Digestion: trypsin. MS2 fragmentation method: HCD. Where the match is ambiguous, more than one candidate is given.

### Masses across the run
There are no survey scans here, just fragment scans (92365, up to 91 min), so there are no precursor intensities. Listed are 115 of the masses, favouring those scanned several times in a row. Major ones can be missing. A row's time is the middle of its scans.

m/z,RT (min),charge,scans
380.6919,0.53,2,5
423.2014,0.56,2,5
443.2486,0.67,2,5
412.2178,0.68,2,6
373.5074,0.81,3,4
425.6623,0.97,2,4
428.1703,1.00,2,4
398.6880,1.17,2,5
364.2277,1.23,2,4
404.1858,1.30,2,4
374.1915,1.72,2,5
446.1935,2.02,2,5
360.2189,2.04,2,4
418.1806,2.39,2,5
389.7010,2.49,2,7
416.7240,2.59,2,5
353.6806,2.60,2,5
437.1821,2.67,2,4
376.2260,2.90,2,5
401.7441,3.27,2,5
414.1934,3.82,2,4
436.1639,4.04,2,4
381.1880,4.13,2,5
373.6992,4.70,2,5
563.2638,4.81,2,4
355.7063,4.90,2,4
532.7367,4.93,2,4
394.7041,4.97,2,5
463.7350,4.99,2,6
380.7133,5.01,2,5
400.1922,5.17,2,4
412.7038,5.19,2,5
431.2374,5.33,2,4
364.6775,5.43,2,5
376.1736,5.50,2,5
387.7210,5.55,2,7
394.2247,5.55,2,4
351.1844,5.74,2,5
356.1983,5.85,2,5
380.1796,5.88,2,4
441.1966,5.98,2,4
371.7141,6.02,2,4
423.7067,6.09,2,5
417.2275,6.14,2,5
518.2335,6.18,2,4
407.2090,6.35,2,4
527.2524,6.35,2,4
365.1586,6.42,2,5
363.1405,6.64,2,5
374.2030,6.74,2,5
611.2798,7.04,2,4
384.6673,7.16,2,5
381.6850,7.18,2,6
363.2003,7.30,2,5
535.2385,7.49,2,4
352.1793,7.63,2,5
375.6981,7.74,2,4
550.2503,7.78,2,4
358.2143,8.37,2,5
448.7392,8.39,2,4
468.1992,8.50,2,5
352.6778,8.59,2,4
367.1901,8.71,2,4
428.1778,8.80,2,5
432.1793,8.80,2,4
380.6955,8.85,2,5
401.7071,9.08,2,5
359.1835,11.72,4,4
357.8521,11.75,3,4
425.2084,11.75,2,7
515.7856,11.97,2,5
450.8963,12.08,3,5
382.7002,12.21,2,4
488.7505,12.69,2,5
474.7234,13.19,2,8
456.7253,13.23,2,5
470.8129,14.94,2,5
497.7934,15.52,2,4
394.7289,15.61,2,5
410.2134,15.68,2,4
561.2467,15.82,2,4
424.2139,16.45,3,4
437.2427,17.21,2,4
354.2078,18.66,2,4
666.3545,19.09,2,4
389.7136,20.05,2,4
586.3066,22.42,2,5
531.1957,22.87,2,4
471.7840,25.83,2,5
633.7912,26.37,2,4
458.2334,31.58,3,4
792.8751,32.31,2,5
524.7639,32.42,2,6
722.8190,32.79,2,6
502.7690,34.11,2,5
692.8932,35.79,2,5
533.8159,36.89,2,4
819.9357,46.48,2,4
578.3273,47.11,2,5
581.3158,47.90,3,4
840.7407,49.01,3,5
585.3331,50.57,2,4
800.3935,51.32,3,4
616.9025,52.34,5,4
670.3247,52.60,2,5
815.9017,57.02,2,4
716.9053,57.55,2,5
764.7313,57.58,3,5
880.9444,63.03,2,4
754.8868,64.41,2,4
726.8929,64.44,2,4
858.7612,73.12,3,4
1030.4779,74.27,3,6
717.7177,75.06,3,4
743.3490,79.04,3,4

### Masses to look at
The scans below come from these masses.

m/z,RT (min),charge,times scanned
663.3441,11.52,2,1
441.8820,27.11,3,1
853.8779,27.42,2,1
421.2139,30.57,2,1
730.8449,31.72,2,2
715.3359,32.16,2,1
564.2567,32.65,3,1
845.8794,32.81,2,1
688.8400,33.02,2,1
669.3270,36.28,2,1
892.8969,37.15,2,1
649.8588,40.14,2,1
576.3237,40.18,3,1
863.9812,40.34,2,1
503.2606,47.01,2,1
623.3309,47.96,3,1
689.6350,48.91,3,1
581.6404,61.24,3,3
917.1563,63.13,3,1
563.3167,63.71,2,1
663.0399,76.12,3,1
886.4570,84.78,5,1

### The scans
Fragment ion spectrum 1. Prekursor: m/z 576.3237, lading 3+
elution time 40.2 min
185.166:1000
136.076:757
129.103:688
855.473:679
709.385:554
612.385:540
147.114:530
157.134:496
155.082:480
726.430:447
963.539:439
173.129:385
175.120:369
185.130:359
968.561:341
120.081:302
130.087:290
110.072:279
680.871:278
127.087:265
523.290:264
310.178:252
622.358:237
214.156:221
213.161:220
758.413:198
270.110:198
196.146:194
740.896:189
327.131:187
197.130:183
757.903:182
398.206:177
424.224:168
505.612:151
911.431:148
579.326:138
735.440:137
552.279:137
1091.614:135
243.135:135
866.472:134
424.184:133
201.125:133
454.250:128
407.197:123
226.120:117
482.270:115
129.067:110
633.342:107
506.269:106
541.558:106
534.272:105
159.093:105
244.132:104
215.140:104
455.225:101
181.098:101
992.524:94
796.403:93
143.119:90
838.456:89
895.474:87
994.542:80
Peak identities: y1-18 at 129.103 | y1-17 at 130.087 | imm Y at 136.076 | y1 at 147.114 | a2 at 185.166 | b2 at 213.161 | int(PGD) at 270.110 | y2 at 310.178 | int(GPGD) at 327.131 | int(PGDK) at 398.206 | y3-17 at 407.197 | int(PGPGD) at 424.184 | y3 at 424.224 | y8^2+ at 482.270 | y14^3+ at 505.612 | y4-17 at 506.269 | y4 at 523.290 | int(PGPGDK) at 552.279 | y5 at 622.358 | y12^2+ at 680.871 | y6 at 735.440 | y14^2+ at 757.903 | y7 at 866.472 | y8 at 963.539 | b10 at 992.524 | y9 at 1091.614
Best hit: VIPGPGDKPMIVVNYK, probability 99%

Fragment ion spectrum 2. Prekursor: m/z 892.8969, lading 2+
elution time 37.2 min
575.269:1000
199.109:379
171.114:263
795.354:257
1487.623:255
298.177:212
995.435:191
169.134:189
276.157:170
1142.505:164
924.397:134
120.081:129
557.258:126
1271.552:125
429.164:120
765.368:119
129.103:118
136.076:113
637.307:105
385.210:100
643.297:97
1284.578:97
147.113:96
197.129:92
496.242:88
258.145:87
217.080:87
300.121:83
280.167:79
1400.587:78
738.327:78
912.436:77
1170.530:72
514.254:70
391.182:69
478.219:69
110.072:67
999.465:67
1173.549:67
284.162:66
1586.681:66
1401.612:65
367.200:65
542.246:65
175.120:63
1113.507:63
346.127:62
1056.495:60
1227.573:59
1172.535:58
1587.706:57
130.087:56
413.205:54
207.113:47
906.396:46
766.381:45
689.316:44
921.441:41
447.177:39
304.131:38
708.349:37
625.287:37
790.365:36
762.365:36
Peak identities: imm F at 120.081 | y1-18 at 129.103 | y1-17 at 130.087 | imm Y at 136.076 | y1 at 147.113 | int(PV-28) at 169.134 | a2 at 171.114 | int(PV) at 197.129 | b2 at 199.109 | y2-18 at 258.145 | y2 at 276.157 | b3-18 at 280.167 | int(PVS) at 284.162 | b3 at 298.177 | int(PSD) at 300.121 | int(SEE) at 346.127 | b4-18 at 367.200 | b4 at 385.210 | y3 at 391.182 | int(PVSE) at 413.205 | int(PSDE) at 429.164 | y4 at 478.219 | b5-18 at 496.242 | b5 at 514.254 | int(PVSEE) at 542.246 | y5-18 at 557.258 | y5 at 575.269 | b6-18 at 625.287 | b6 at 643.297 | int(PVSEEF) at 689.316 | y6 at 738.327 | a7 at 762.365 | b7 at 790.365 | y7 at 795.354 | y8-18 at 906.396 | y8 at 924.397 | y9 at 995.435 | y10 at 1142.505 | y11 at 1271.552 | y12 at 1400.587 | y13 at 1487.623 | y14 at 1586.681
Best hit: TPVSEEFAEGYPSDEK, probability 99%

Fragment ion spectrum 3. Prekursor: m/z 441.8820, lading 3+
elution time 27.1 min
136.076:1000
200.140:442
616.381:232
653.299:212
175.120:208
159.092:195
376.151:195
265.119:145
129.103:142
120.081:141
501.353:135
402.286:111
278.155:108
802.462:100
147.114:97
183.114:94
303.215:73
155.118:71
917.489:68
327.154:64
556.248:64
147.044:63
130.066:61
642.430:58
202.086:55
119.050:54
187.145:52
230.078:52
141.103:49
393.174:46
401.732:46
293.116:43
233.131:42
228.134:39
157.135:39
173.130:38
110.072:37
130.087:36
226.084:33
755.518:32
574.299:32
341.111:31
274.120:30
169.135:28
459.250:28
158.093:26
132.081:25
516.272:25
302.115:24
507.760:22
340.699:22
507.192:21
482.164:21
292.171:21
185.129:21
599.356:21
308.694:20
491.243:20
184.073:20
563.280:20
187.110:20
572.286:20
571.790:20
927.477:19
Peak identities: imm Y at 136.076 | y1-17 at 158.093 | imm W at 159.092 | y1 at 175.120 | int(ND) at 230.078 | a2 at 265.119 | int(DW-28) at 274.120 | b2 at 293.116 | int(DW) at 302.115 | y2 at 303.215 | y5^2+ at 308.694 | y6^2+ at 401.732 | y3 at 402.286 | y7^2+ at 459.250 | y4 at 501.353 | y8-17^2+ at 507.760 | y8^2+ at 516.272 | y9-18^2+ at 571.790 | y5-17 at 599.356 | y5 at 616.381 | y6 at 802.462 | y7 at 917.489
Best hit: YENDWDVVKR, probability 99%

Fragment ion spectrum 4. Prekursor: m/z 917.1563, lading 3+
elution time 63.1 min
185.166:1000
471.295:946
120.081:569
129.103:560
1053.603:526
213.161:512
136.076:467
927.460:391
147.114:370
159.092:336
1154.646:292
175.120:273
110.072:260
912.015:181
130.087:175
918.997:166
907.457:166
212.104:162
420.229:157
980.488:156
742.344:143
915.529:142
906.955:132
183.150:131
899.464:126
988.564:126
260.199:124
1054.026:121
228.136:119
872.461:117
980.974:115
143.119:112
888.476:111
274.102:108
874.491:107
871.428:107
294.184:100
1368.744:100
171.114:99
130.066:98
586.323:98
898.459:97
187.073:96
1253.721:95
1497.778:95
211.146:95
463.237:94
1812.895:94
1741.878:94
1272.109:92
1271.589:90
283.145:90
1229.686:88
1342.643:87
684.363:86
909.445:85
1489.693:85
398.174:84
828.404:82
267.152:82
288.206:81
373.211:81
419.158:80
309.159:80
Peak identities: y1-18 at 129.103 | y1-17 at 130.087 | y1 at 147.114 | imm W at 159.092 | y3 at 420.229 | b10 at 828.404 | b19-18^2+ at 872.461 | y7 at 874.491 | a11 at 899.464 | b11-18 at 909.445 | y16^2+ at 912.015 | b11 at 927.460 | y8 at 988.564 | y10 at 1229.686
Best hit: GKPASSDGGAVPPNATLQINLELVSWK, probability 60%

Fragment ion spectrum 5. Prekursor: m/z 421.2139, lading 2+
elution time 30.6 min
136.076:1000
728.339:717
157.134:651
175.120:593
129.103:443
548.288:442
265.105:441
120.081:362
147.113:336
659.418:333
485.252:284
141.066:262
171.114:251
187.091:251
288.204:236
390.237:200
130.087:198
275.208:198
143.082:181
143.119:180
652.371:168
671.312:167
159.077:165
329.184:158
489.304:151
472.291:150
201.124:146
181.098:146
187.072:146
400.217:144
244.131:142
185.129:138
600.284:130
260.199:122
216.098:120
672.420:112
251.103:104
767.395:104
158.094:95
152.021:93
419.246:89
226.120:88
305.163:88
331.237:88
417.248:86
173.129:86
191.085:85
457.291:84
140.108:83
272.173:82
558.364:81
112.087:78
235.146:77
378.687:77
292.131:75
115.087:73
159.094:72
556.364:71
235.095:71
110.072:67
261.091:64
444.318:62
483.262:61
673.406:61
Peak identities: imm R-17 at 112.087 | imm F at 120.081 | imm Y at 136.076 | a2 at 143.119 | y1-17 at 158.094 | b2 at 171.114 | y1 at 175.120 | y4-17^2+ at 292.131 | y2-17 at 305.163 | y3 at 485.252 | y4 at 600.284 | y5 at 671.312 | y6 at 728.339
Best hit: LGADYFR, probability 95%

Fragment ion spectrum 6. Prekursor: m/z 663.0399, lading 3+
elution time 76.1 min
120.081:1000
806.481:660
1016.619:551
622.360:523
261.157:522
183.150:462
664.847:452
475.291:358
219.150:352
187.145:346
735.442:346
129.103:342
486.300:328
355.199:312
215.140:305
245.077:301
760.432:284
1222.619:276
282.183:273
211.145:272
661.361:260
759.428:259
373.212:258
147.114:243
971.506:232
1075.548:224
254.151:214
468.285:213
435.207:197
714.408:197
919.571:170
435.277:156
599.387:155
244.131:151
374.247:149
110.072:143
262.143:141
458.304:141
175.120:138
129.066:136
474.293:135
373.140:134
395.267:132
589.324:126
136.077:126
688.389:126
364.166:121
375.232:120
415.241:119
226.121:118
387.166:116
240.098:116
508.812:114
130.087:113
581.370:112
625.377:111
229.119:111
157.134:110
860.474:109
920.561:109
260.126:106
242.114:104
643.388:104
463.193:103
Peak identities: imm F at 120.081 | y1-18 at 129.103 | y1-17 at 130.087 | y1 at 147.114 | int(PL-28) at 183.150 | a2 at 187.145 | int(PL) at 211.145 | b2 at 215.140 | int(QP) at 226.121 | int(ID) at 229.119 | int(TGT-18) at 242.114 | y2-17 at 244.131 | int(DE) at 245.077 | b3-18 at 254.151 | int(TGT) at 260.126 | y2 at 261.157 | int(PLA) at 282.183 | b4-18 at 355.199 | int(DEQ) at 373.140 | b4 at 373.212 | y3 at 374.247 | int(PLAI) at 395.267 | b5-18 at 468.285 | y4 at 475.291 | b5 at 486.300 | y9^2+ at 508.812 | b6-18 at 581.370 | b6 at 599.387 | y5 at 622.360 | int(PLAIFT) at 643.388 | b7 at 714.408 | y6 at 735.442 | y7 at 806.481 | y8 at 919.571 | b9 at 971.506 | y9 at 1016.619
Best hit: ITGTLIDEQPLAIFTINK, probability 70%; or ITGTLIDEQPIAIFTINK, probability 30%
These differ only by I and L, which have the same mass.

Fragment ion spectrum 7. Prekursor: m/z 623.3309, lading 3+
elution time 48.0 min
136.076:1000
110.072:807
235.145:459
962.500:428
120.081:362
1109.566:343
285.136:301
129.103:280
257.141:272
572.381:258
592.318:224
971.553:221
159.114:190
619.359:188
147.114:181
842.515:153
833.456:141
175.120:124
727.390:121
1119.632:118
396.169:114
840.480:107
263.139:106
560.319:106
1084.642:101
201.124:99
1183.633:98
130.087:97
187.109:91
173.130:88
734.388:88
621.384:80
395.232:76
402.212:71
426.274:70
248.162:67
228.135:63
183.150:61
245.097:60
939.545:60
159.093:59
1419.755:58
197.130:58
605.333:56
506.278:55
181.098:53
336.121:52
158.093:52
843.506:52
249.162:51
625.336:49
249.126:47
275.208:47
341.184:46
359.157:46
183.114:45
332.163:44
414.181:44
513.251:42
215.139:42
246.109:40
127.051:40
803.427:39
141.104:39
Peak identities: y1-18 at 129.103 | y1-17 at 130.087 | imm Y at 136.076 | y1 at 147.114 | a2 at 235.145 | b2 at 263.139 | y2 at 275.208 | b3-18 at 332.163 | int(GDY) at 336.121 | int(SVGD) at 359.157 | int(PSLK) at 426.274 | y5 at 572.381 | y15^2+ at 803.427 | y8 at 842.515 | y9 at 971.553 | y10 at 1084.642 | y13 at 1419.755
Best hit: YVSVGDYIEGNVPSLKK, probability 99%
Apparently also in the isolation window: HFEVDLSPFR/2 at m/z 623.81, with y1 at 175.120 | b2 at 285.136 | b3 at 414.181 | y4 at 506.278 | b4 at 513.251 | y5 at 619.359 | y6 at 734.388 | y7 at 833.456 | y8 at 962.500 | y9 at 1109.566

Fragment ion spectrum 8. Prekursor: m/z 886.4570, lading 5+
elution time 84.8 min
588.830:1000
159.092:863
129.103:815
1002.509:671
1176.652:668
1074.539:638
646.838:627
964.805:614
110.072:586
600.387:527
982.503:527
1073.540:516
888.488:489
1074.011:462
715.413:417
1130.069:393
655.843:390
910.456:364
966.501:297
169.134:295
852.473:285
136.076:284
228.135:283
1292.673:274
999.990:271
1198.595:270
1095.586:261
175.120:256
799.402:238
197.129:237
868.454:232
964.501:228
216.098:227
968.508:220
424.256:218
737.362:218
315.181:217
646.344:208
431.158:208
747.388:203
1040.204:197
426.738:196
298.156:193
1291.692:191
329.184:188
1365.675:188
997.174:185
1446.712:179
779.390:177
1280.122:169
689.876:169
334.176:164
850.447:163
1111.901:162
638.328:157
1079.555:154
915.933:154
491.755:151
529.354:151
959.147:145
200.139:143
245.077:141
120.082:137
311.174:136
Peak identities: imm H at 110.072 | imm F at 120.082 | imm Y at 136.076 | imm W at 159.092 | int(PV-28) at 169.134 | y1 at 175.120 | int(PV) at 197.129 | int(LN-28) at 200.139 | int(NT) at 216.098 | int(LN) at 228.135 | b2 at 245.077 | int(INT-18) at 311.174 | int(WK) at 315.181 | int(INT) at 329.184 | int(IYG) at 334.176 | int(PVLN) at 424.256 | y8^2+ at 426.738 | b3 at 431.158 | b8^2+ at 491.755 | y5 at 529.354 | y11^2+ at 588.830 | y6 at 600.387 | y12^2+ at 646.344 | b11-18^2+ at 646.838 | b11^2+ at 655.843 | y7 at 715.413 | b6-18 at 737.362 | y14^2+ at 779.390 | y21^3+ at 799.402 | b14^2+ at 850.447 | y8 at 852.473 | b7 at 868.454 | y24^3+ at 910.456 | b8-18 at 964.501 | y25^3+ at 964.805 | y9 at 966.501 | b8 at 982.503 | y18^2+ at 999.990 | y26^3+ at 1002.509 | y27^3+ at 1040.204 | y19^2+ at 1073.540 | b9 at 1095.586 | y29^3+ at 1111.901 | y20^2+ at 1130.069 | y11 at 1176.652 | y21^2+ at 1198.595 | y22^2+ at 1280.122 | y12 at 1291.692 | b11-18 at 1292.673 | y25^2+ at 1446.712
Best hit: EDWKPVLNINTIIYGLYHLFTEPNHEDPLNHDAAAVLR, probability 99%

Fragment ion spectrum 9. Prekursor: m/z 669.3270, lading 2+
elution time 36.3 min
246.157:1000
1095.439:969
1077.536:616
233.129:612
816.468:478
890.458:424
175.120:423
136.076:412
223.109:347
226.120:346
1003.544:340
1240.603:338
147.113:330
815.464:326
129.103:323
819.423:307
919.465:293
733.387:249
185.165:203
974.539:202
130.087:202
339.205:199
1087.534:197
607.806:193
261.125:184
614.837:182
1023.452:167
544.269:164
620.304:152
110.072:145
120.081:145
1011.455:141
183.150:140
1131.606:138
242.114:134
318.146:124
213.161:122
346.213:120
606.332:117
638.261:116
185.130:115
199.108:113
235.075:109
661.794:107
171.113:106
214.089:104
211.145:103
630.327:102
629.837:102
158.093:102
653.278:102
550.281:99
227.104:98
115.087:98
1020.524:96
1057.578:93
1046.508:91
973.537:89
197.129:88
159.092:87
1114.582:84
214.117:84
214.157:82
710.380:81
Peak identities: imm Y at 136.076 | y1-17 at 158.093 | imm W at 159.092 | y1 at 175.120 | a2 at 233.129 | b2 at 261.125 | b3 at 318.146 | y5 at 620.304 | y6 at 733.387 | y7 at 919.465 | y8 at 1020.524 | y9 at 1077.536 | y10 at 1240.603
Best hit: PYGTWLQESTR, probability 99%

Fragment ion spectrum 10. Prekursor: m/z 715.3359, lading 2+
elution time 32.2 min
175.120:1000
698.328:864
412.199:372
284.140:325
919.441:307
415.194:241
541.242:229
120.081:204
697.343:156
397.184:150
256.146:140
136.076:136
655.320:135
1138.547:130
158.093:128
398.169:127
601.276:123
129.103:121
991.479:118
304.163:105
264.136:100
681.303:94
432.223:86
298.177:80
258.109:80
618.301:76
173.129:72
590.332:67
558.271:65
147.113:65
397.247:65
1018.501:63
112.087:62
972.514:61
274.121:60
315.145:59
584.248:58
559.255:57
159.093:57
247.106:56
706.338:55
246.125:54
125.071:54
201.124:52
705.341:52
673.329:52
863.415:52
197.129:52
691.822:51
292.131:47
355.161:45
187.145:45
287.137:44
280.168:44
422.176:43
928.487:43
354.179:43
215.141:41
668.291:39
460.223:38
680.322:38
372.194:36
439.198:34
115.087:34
Peak identities: imm R-17 at 112.087 | imm F at 120.081 | imm Y at 136.076 | y1-17 at 158.093 | y1 at 175.120 | a2 at 264.136 | b2-18 at 274.121 | int(AGGT) at 287.137 | b2 at 292.131 | b3-17 at 422.176 | y9^2+ at 432.223 | b3 at 439.198 | y6 at 590.332 | y7 at 705.341 | prec-18^2+ at 706.338 | y9 at 863.415 | y11 at 991.479 | y12 at 1138.547
Best hit: QYFAGGTDTSGLGR, probability 50%

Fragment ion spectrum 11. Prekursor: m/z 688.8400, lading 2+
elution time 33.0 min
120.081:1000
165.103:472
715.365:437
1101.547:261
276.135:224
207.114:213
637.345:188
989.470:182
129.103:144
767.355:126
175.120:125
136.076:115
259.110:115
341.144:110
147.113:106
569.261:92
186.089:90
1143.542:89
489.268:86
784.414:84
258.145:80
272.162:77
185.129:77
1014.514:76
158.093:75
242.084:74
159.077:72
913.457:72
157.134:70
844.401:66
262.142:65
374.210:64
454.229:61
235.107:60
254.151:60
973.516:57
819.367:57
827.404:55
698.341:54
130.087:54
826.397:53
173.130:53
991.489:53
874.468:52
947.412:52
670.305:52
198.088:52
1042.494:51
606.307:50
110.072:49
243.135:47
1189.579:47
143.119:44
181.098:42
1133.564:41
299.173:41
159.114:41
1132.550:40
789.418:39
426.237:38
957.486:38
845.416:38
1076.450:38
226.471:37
Peak identities: imm F at 120.081 | y1-18 at 129.103 | y1-17 at 130.087 | y1 at 147.113 | int(LE) at 243.135 | int(SGL) at 258.145 | b2-17 at 259.110 | y2 at 262.142 | b2 at 276.135 | int(PEN) at 341.144 | int(PENI) at 454.229 | y4 at 489.268 | int(PENID) at 569.261 | y11-18^2+ at 606.307 | y6-17 at 698.341 | y6 at 715.365 | y7-18 at 826.397 | y7-18 isotope at 827.404 | y7 at 844.401 | y8 at 957.486 | y9 at 1014.514 | y10 at 1101.547
Best hit: FQSGLEPENIDK, probability 99%

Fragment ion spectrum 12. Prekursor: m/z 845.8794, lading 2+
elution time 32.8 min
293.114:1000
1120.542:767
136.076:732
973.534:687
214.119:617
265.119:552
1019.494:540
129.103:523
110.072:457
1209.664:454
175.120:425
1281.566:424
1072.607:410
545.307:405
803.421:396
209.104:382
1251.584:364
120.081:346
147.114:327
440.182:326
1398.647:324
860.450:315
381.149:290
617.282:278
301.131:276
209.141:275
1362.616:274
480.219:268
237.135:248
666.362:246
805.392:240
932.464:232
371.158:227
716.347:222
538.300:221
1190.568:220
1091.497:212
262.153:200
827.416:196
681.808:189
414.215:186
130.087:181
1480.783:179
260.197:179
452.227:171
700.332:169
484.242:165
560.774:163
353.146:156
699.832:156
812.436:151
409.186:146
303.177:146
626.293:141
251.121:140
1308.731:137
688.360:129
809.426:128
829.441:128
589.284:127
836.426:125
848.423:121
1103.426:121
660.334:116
Peak identities: imm H at 110.072 | imm F at 120.081 | imm Y at 136.076 | y1 at 175.120 | y2 at 262.153 | a2 at 265.119 | b2 at 293.114 | b3 at 440.182 | y4 at 538.300 | y9^2+ at 560.774 | y10-18^2+ at 617.282 | y10^2+ at 626.293 | y5 at 666.362 | y11^2+ at 699.832 | y11^2+ isotope at 700.332 | y6 at 803.421 | y7 at 932.464 | y8 at 1019.494 | y9 at 1120.542 | y10 at 1251.584 | y11 at 1398.647
Best hit: YEFMTSEHQYISR, probability 99%

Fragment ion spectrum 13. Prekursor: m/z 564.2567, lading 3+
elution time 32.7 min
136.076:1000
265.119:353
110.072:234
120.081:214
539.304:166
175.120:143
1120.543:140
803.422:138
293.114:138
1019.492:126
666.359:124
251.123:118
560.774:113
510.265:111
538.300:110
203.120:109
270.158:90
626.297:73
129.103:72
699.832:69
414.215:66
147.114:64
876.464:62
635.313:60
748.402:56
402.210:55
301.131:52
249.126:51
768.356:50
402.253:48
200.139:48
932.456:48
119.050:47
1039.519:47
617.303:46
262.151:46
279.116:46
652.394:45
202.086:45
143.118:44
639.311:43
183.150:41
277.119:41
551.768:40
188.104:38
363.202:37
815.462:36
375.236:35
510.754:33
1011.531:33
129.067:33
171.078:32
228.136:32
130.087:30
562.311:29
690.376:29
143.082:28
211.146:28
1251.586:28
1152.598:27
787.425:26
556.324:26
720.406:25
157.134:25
The same neutral mass as scan 12, in a different charge state and at about the same time. Shared peaks include scan 12's y6, y7, y8, y9, y9^2+, y10, y10^2+ and y11^2+.
Peak identities: imm H at 110.072 | imm F at 120.081 | imm Y at 136.076 | y1 at 175.120 | int(EF-28) at 249.126 | int(FM-28) at 251.123 | y2 at 262.151 | a2 at 265.119 | int(EF) at 277.119 | int(FM) at 279.116 | b2 at 293.114 | y3 at 375.236 | y6^2+ at 402.210 | y4 at 538.300 | y9-18^2+ at 551.768 | y9^2+ at 560.774 | y10^2+ at 626.297 | y5 at 666.359 | y11^2+ at 699.832 | y6 at 803.422 | y7 at 932.456 | y8 at 1019.492 | y9 at 1120.543 | y10 at 1251.586
Best hit: YEFMTSEHQYISR, probability 99%

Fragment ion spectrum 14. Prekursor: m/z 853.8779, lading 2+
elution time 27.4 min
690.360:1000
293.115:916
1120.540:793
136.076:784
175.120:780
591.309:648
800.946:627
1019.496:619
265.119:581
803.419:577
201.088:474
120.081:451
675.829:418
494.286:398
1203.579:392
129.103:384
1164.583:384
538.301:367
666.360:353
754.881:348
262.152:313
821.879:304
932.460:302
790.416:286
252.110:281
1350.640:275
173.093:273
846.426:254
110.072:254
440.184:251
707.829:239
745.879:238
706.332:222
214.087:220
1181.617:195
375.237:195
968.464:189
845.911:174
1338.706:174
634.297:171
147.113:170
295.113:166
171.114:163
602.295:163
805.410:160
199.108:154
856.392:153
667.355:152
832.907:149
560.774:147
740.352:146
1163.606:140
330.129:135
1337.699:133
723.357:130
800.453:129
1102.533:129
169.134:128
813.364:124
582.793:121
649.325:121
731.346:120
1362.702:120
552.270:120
Compared with scan 13, the neutral mass is about 15.99 Da heavier. Shared peaks include scan 13's y3, y4, y5, y6, y7, y8, y9 and y9^2+. Shifted by that mass, divided by the ion's charge: scan 13's y10^2+ to 634.297, y11^2+ to 707.829.
Peak identities: imm H at 110.072 | imm F at 120.081 | imm Y at 136.076 | y1 at 175.120 | y2 at 262.152 | a2 at 265.119 | b2 at 293.115 | int(FM[Oxidation]) at 295.113 | y3 at 375.237 | b3 at 440.184 | y4 at 538.301 | y9^2+ at 560.774 | y10-64^2+ at 602.295 | y10^2+ at 634.297 | y5 at 666.360 | y11-64^2+ at 675.829 | y11^2+ at 707.829 | y6 at 803.419 | prec-64^2+ at 821.879 | y7 at 932.460 | y8 at 1019.496 | y9-18 at 1102.533 | y9 at 1120.540 | y10-64 at 1203.579
Best hit: YEFM[Oxidation]TSEHQYISR, probability 99%

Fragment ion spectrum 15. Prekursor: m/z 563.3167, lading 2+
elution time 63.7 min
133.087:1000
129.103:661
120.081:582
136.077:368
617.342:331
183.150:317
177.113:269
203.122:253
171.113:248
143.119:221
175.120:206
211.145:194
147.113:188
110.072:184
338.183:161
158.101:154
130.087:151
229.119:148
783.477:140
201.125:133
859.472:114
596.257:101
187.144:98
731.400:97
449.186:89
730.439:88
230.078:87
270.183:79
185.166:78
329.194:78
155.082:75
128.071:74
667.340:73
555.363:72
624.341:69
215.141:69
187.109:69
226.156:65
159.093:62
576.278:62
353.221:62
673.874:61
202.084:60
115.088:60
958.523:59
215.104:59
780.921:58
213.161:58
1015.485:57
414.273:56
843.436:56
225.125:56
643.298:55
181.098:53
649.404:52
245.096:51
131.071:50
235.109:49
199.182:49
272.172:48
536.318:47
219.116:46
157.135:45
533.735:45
Peak identities: y1 at 175.120 | a3 at 202.084 | b3 at 230.078 | y2 at 272.172 | y3 at 329.194 | y5 at 555.363 | y7 at 783.477
Best hit: DGGIDILLGPR, probability 90%

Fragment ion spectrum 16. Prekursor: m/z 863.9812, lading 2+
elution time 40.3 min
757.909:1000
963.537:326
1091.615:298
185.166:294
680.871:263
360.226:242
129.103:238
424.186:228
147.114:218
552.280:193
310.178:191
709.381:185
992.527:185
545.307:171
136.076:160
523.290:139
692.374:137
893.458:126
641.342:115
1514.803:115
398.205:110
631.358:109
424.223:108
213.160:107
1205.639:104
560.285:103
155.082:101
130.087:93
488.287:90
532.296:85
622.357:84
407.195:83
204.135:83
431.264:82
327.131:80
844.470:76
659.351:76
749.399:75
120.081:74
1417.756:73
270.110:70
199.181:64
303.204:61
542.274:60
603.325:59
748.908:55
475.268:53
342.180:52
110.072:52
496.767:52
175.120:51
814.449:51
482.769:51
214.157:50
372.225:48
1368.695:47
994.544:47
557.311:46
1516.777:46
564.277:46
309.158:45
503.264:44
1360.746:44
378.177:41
Same neutral mass as scan 1, in a different charge state and at about the same time. The peaks in common include that scan's y1, y2, y3, y4, y5, y8, y12^2+ and y14^2+.
Peak identities: y1-18 at 129.103 | y1-17 at 130.087 | imm Y at 136.076 | y1 at 147.114 | int(PG) at 155.082 | a2 at 185.166 | b2 at 213.160 | int(PGD) at 270.110 | int(PGPG) at 309.158 | y2 at 310.178 | int(GPGD) at 327.131 | int(PGDK) at 398.205 | y3-17 at 407.195 | int(PGPGD) at 424.186 | y3 at 424.223 | b10^2+ at 496.767 | y4 at 523.290 | int(PGPGDK) at 552.280 | y5 at 622.357 | y12^2+ at 680.871 | y13^2+ at 709.381 | y14-18^2+ at 748.908 | y14-17^2+ at 749.399 | y14^2+ at 757.909 | y15^2+ at 814.449 | y8 at 963.537 | b10 at 992.527 | y12 at 1360.746 | y13 at 1417.756 | y14 at 1514.803
Best hit: VIPGPGDKPMIVVNYK, probability 99%

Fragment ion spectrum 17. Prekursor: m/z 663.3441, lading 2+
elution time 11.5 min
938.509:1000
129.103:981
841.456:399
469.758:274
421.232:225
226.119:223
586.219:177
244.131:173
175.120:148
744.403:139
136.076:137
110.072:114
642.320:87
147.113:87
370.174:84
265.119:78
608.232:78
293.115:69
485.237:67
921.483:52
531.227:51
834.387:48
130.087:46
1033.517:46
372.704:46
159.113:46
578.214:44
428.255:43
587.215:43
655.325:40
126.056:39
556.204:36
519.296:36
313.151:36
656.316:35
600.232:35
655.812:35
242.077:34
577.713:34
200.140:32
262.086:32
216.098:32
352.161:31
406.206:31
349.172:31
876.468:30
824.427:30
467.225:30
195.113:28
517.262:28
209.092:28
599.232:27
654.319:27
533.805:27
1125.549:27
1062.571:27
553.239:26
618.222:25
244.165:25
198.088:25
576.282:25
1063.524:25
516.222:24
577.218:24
Peak identities: y1 at 175.120 | int(PP) at 195.113 | int(PQ) at 226.119 | b3-18 at 242.077 | int(DK) at 244.131 | b4-18 at 370.174 | y7^2+ at 372.704 | y4 at 406.206 | y8^2+ at 421.232 | b5-18 at 467.225 | y9^2+ at 469.758 | b5 at 485.237 | y5 at 519.296 | y10^2+ at 533.805 | y7 at 744.403 | y8-17 at 824.427 | y8 at 841.456 | y9-17 at 921.483 | y9 at 938.509
Best hit: GSDKPPPQLGSSR, probability 99%

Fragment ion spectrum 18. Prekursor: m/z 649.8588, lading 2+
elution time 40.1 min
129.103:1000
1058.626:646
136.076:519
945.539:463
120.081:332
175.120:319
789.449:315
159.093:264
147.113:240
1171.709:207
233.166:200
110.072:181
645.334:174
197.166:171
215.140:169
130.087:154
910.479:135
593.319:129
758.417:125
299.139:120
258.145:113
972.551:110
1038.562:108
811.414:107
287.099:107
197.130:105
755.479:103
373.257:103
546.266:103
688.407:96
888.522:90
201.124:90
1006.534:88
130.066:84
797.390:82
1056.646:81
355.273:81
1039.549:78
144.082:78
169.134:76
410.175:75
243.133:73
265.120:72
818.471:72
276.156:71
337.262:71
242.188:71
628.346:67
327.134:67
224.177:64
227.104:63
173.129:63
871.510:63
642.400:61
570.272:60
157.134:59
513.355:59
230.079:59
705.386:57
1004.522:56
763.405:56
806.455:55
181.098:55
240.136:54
Peak identities: imm H at 110.072 | imm F at 120.081 | y1-18 at 129.103 | y1-17 at 130.087 | y1 at 147.113 | a2 at 233.166 | y2-18 at 258.145 | y2 at 276.156 | b5 at 570.272 | y10^2+ at 593.319 | b7 at 811.414 | b8 at 910.479 | b9-17 at 1006.534 | y9 at 1038.562
Best hit: LFGDHLQVLEK, probability 99%

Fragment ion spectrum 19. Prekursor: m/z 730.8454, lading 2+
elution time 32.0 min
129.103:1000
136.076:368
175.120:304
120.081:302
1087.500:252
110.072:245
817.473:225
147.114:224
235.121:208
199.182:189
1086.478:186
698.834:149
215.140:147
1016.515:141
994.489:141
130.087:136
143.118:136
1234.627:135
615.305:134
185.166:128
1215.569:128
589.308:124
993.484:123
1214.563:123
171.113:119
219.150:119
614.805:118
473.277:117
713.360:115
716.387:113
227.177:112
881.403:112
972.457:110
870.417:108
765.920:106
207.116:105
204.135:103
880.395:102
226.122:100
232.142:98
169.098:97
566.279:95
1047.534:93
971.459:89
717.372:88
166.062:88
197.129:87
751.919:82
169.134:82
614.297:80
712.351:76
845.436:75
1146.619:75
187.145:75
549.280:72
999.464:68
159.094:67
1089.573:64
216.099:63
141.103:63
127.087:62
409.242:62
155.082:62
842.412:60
Peak identities: imm F at 120.081 | imm Y at 136.076 | y1 at 175.120 | a2 at 219.150 | y2 at 232.142 | y5 at 549.280 | y6 at 712.351 | y8 at 870.417 | y9 at 999.464 | y11 at 1214.563 | y11 isotope at 1215.569
Best hit: FVTNEGTYGPYGR, probability 99%

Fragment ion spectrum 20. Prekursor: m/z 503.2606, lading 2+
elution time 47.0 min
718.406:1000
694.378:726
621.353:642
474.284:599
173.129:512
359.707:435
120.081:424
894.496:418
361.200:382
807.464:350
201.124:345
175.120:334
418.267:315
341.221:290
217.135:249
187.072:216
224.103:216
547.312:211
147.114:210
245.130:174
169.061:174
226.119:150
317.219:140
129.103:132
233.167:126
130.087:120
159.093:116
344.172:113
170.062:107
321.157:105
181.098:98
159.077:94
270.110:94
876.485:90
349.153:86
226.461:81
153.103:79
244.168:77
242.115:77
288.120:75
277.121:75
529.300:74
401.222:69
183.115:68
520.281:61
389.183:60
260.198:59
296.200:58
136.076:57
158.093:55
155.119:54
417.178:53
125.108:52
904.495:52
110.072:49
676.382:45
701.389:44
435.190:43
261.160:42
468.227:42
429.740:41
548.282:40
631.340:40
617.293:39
Peak identities: imm F at 120.081 | y1-17 at 158.093 | a2 at 159.077 | imm W at 159.093 | b2-18 at 169.061 | y1 at 175.120 | b2 at 187.072 | int(PF-28) at 217.135 | int(FL-28) at 233.167 | int(PF) at 245.130 | int(FL) at 261.160 | b3-18 at 270.110 | b3 at 288.120 | y2-17 at 344.172 | y5^2+ at 359.707 | y2 at 361.200 | y6-18^2+ at 401.222 | y7-18^2+ at 429.740 | y3 at 474.284 | y4 at 621.353 | y5 at 718.406
Best hit: EGTPFLWR, probability 99%

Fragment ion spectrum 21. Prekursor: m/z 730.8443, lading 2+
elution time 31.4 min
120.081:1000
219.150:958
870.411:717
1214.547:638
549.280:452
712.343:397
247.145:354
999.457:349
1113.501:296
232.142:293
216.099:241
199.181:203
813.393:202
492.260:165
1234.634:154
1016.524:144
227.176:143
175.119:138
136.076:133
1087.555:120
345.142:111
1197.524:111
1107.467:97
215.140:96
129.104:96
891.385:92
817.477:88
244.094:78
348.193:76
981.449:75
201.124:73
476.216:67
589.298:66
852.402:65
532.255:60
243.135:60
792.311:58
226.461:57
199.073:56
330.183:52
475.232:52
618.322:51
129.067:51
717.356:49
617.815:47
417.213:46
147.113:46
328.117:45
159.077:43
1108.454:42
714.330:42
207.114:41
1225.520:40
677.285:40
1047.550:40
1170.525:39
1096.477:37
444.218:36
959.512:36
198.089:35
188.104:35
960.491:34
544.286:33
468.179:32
The same precursor as scan 19. Recurring here: scan 19's y1, y2, y5, y6, y8, y9 and y11.
Peak identities: imm F at 120.081 | imm Y at 136.076 | int(GT) at 159.077 | y1 at 175.119 | int(TN-28) at 188.104 | int(TN-18) at 198.089 | int(VT) at 201.124 | int(TN) at 216.099 | a2 at 219.150 | y2 at 232.142 | int(NE) at 244.094 | b2 at 247.145 | b3-18 at 330.183 | int(TNE) at 345.142 | b3 at 348.193 | y4-17 at 475.232 | y4 at 492.260 | y5-17 at 532.255 | y5 at 549.280 | y6 at 712.343 | y7 at 813.393 | y8-18 at 852.402 | y8 at 870.411 | y9-18 at 981.449 | y9 at 999.457 | y10-17 at 1096.477 | y10 at 1113.501 | y11-17 at 1197.524 | y11 at 1214.547
Best hit: FVTNEGTYGPYGR, probability 99%

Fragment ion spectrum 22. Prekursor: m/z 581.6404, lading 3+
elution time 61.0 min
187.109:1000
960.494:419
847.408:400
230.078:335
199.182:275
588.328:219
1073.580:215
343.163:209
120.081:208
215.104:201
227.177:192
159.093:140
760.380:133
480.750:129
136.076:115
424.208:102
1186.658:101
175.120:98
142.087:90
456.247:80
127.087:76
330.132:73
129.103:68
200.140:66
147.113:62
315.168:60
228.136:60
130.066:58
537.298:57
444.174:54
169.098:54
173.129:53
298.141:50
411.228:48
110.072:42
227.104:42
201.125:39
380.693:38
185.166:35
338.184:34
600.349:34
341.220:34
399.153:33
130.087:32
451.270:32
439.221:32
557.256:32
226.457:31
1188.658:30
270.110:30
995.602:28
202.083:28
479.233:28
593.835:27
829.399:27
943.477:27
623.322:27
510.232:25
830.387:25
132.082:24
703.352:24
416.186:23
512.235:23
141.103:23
Peak identities: imm H at 110.072 | imm Y at 136.076 | int(LS-28) at 173.129 | y1 at 175.120 | a2 at 187.109 | int(IL-28) at 199.182 | int(NI-28) at 200.140 | int(LS) at 201.125 | int(DN-28) at 202.083 | b2 at 215.104 | int(IL) at 227.177 | int(NI) at 228.136 | int(DN) at 230.078 | b3 at 330.132 | y2 at 338.184 | int(NIL) at 341.220 | int(DNI) at 343.163 | y6^2+ at 380.693 | y7^2+ at 424.208 | b4 at 444.174 | y3 at 451.270 | int(DNIL) at 456.247 | y8^2+ at 480.750 | y9^2+ at 537.298 | b5 at 557.256 | y4 at 588.328 | y10^2+ at 593.835 | y5 at 703.352 | y6 at 760.380 | y7-18 at 829.399 | y7-17 at 830.387 | y7 at 847.408 | y8-17 at 943.477 | y8 at 960.494 | y9 at 1073.580 | y10 at 1186.658
Best hit: DVDNILILSGDHLYR, probability 99%

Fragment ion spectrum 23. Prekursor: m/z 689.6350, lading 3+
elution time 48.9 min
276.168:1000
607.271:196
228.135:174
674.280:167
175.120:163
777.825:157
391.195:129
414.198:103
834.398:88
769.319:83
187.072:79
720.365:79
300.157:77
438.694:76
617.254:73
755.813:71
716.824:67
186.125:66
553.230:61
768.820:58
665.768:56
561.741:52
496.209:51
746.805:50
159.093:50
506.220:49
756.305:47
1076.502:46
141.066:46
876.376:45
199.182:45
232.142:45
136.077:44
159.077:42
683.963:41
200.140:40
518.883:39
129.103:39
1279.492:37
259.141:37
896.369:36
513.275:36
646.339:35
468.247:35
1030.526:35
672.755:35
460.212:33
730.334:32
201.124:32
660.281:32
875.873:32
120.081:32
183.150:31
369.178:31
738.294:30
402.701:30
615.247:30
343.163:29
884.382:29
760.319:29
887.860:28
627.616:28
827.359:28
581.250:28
Peak identities: a2 at 159.077 | y1 at 175.120 | b2 at 187.072 | int(LN-28) at 200.140 | int(LN) at 228.135 | y2-17 at 259.141 | y2 at 276.168 | b3 at 300.157 | int(DLN) at 343.163 | y3 at 391.195 | b4 at 414.198 | y4 at 506.220 | y5 at 607.271 | y16^3+ at 627.616 | y11^2+ at 672.755 | prec-17^3+ at 683.963 | y13-18^2+ at 768.820 | y13-18^2+ isotope at 769.319 | y13^2+ at 777.825 | y14^2+ at 827.359 | y7 at 834.398 | y15-17^2+ at 875.873 | b8 at 876.376 | y15^2+ at 884.382 | y9 at 1076.502
Best hit: ADLNVPLDDNQNITDDTR and a calcium ion in place of two protons (+37.947 Da), position not fixed by the fragments, probability 90%

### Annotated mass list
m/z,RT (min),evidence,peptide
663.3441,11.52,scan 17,GSDKPPPQLGSSR
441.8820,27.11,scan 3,YENDWDVVKR
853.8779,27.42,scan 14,YEFM[Oxidation]TSEHQYISR
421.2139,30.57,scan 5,LGADYFR
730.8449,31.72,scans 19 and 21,FVTNEGTYGPYGR
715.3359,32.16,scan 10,QYFAGGTDTSGLGR (uncertain)
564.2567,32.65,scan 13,YEFMTSEHQYISR
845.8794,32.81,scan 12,YEFMTSEHQYISR
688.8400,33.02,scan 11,FQSGLEPENIDK
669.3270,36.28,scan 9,PYGTWLQESTR
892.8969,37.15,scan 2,TPVSEEFAEGYPSDEK
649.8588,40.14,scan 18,LFGDHLQVLEK
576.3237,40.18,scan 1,VIPGPGDKPMIVVNYK
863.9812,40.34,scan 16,VIPGPGDKPMIVVNYK
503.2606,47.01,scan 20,EGTPFLWR
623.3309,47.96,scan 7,YVSVGDYIEGNVPSLKK
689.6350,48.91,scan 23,ADLNVPLDDNQNITDDTR + a calcium ion in place of two protons (+37.947 Da) (site open)
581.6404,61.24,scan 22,DVDNILILSGDHLYR
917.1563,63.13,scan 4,GKPASSDGGAVPPNATLQINLELVSWK (uncertain)
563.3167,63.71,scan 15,DGGIDILLGPR
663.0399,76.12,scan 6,ITGTLIDEQPLAIFTINK (I or L uncertain)
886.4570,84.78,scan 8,EDWKPVLNINTIIYGLYHLFTEPNHEDPLNHDAAAVLR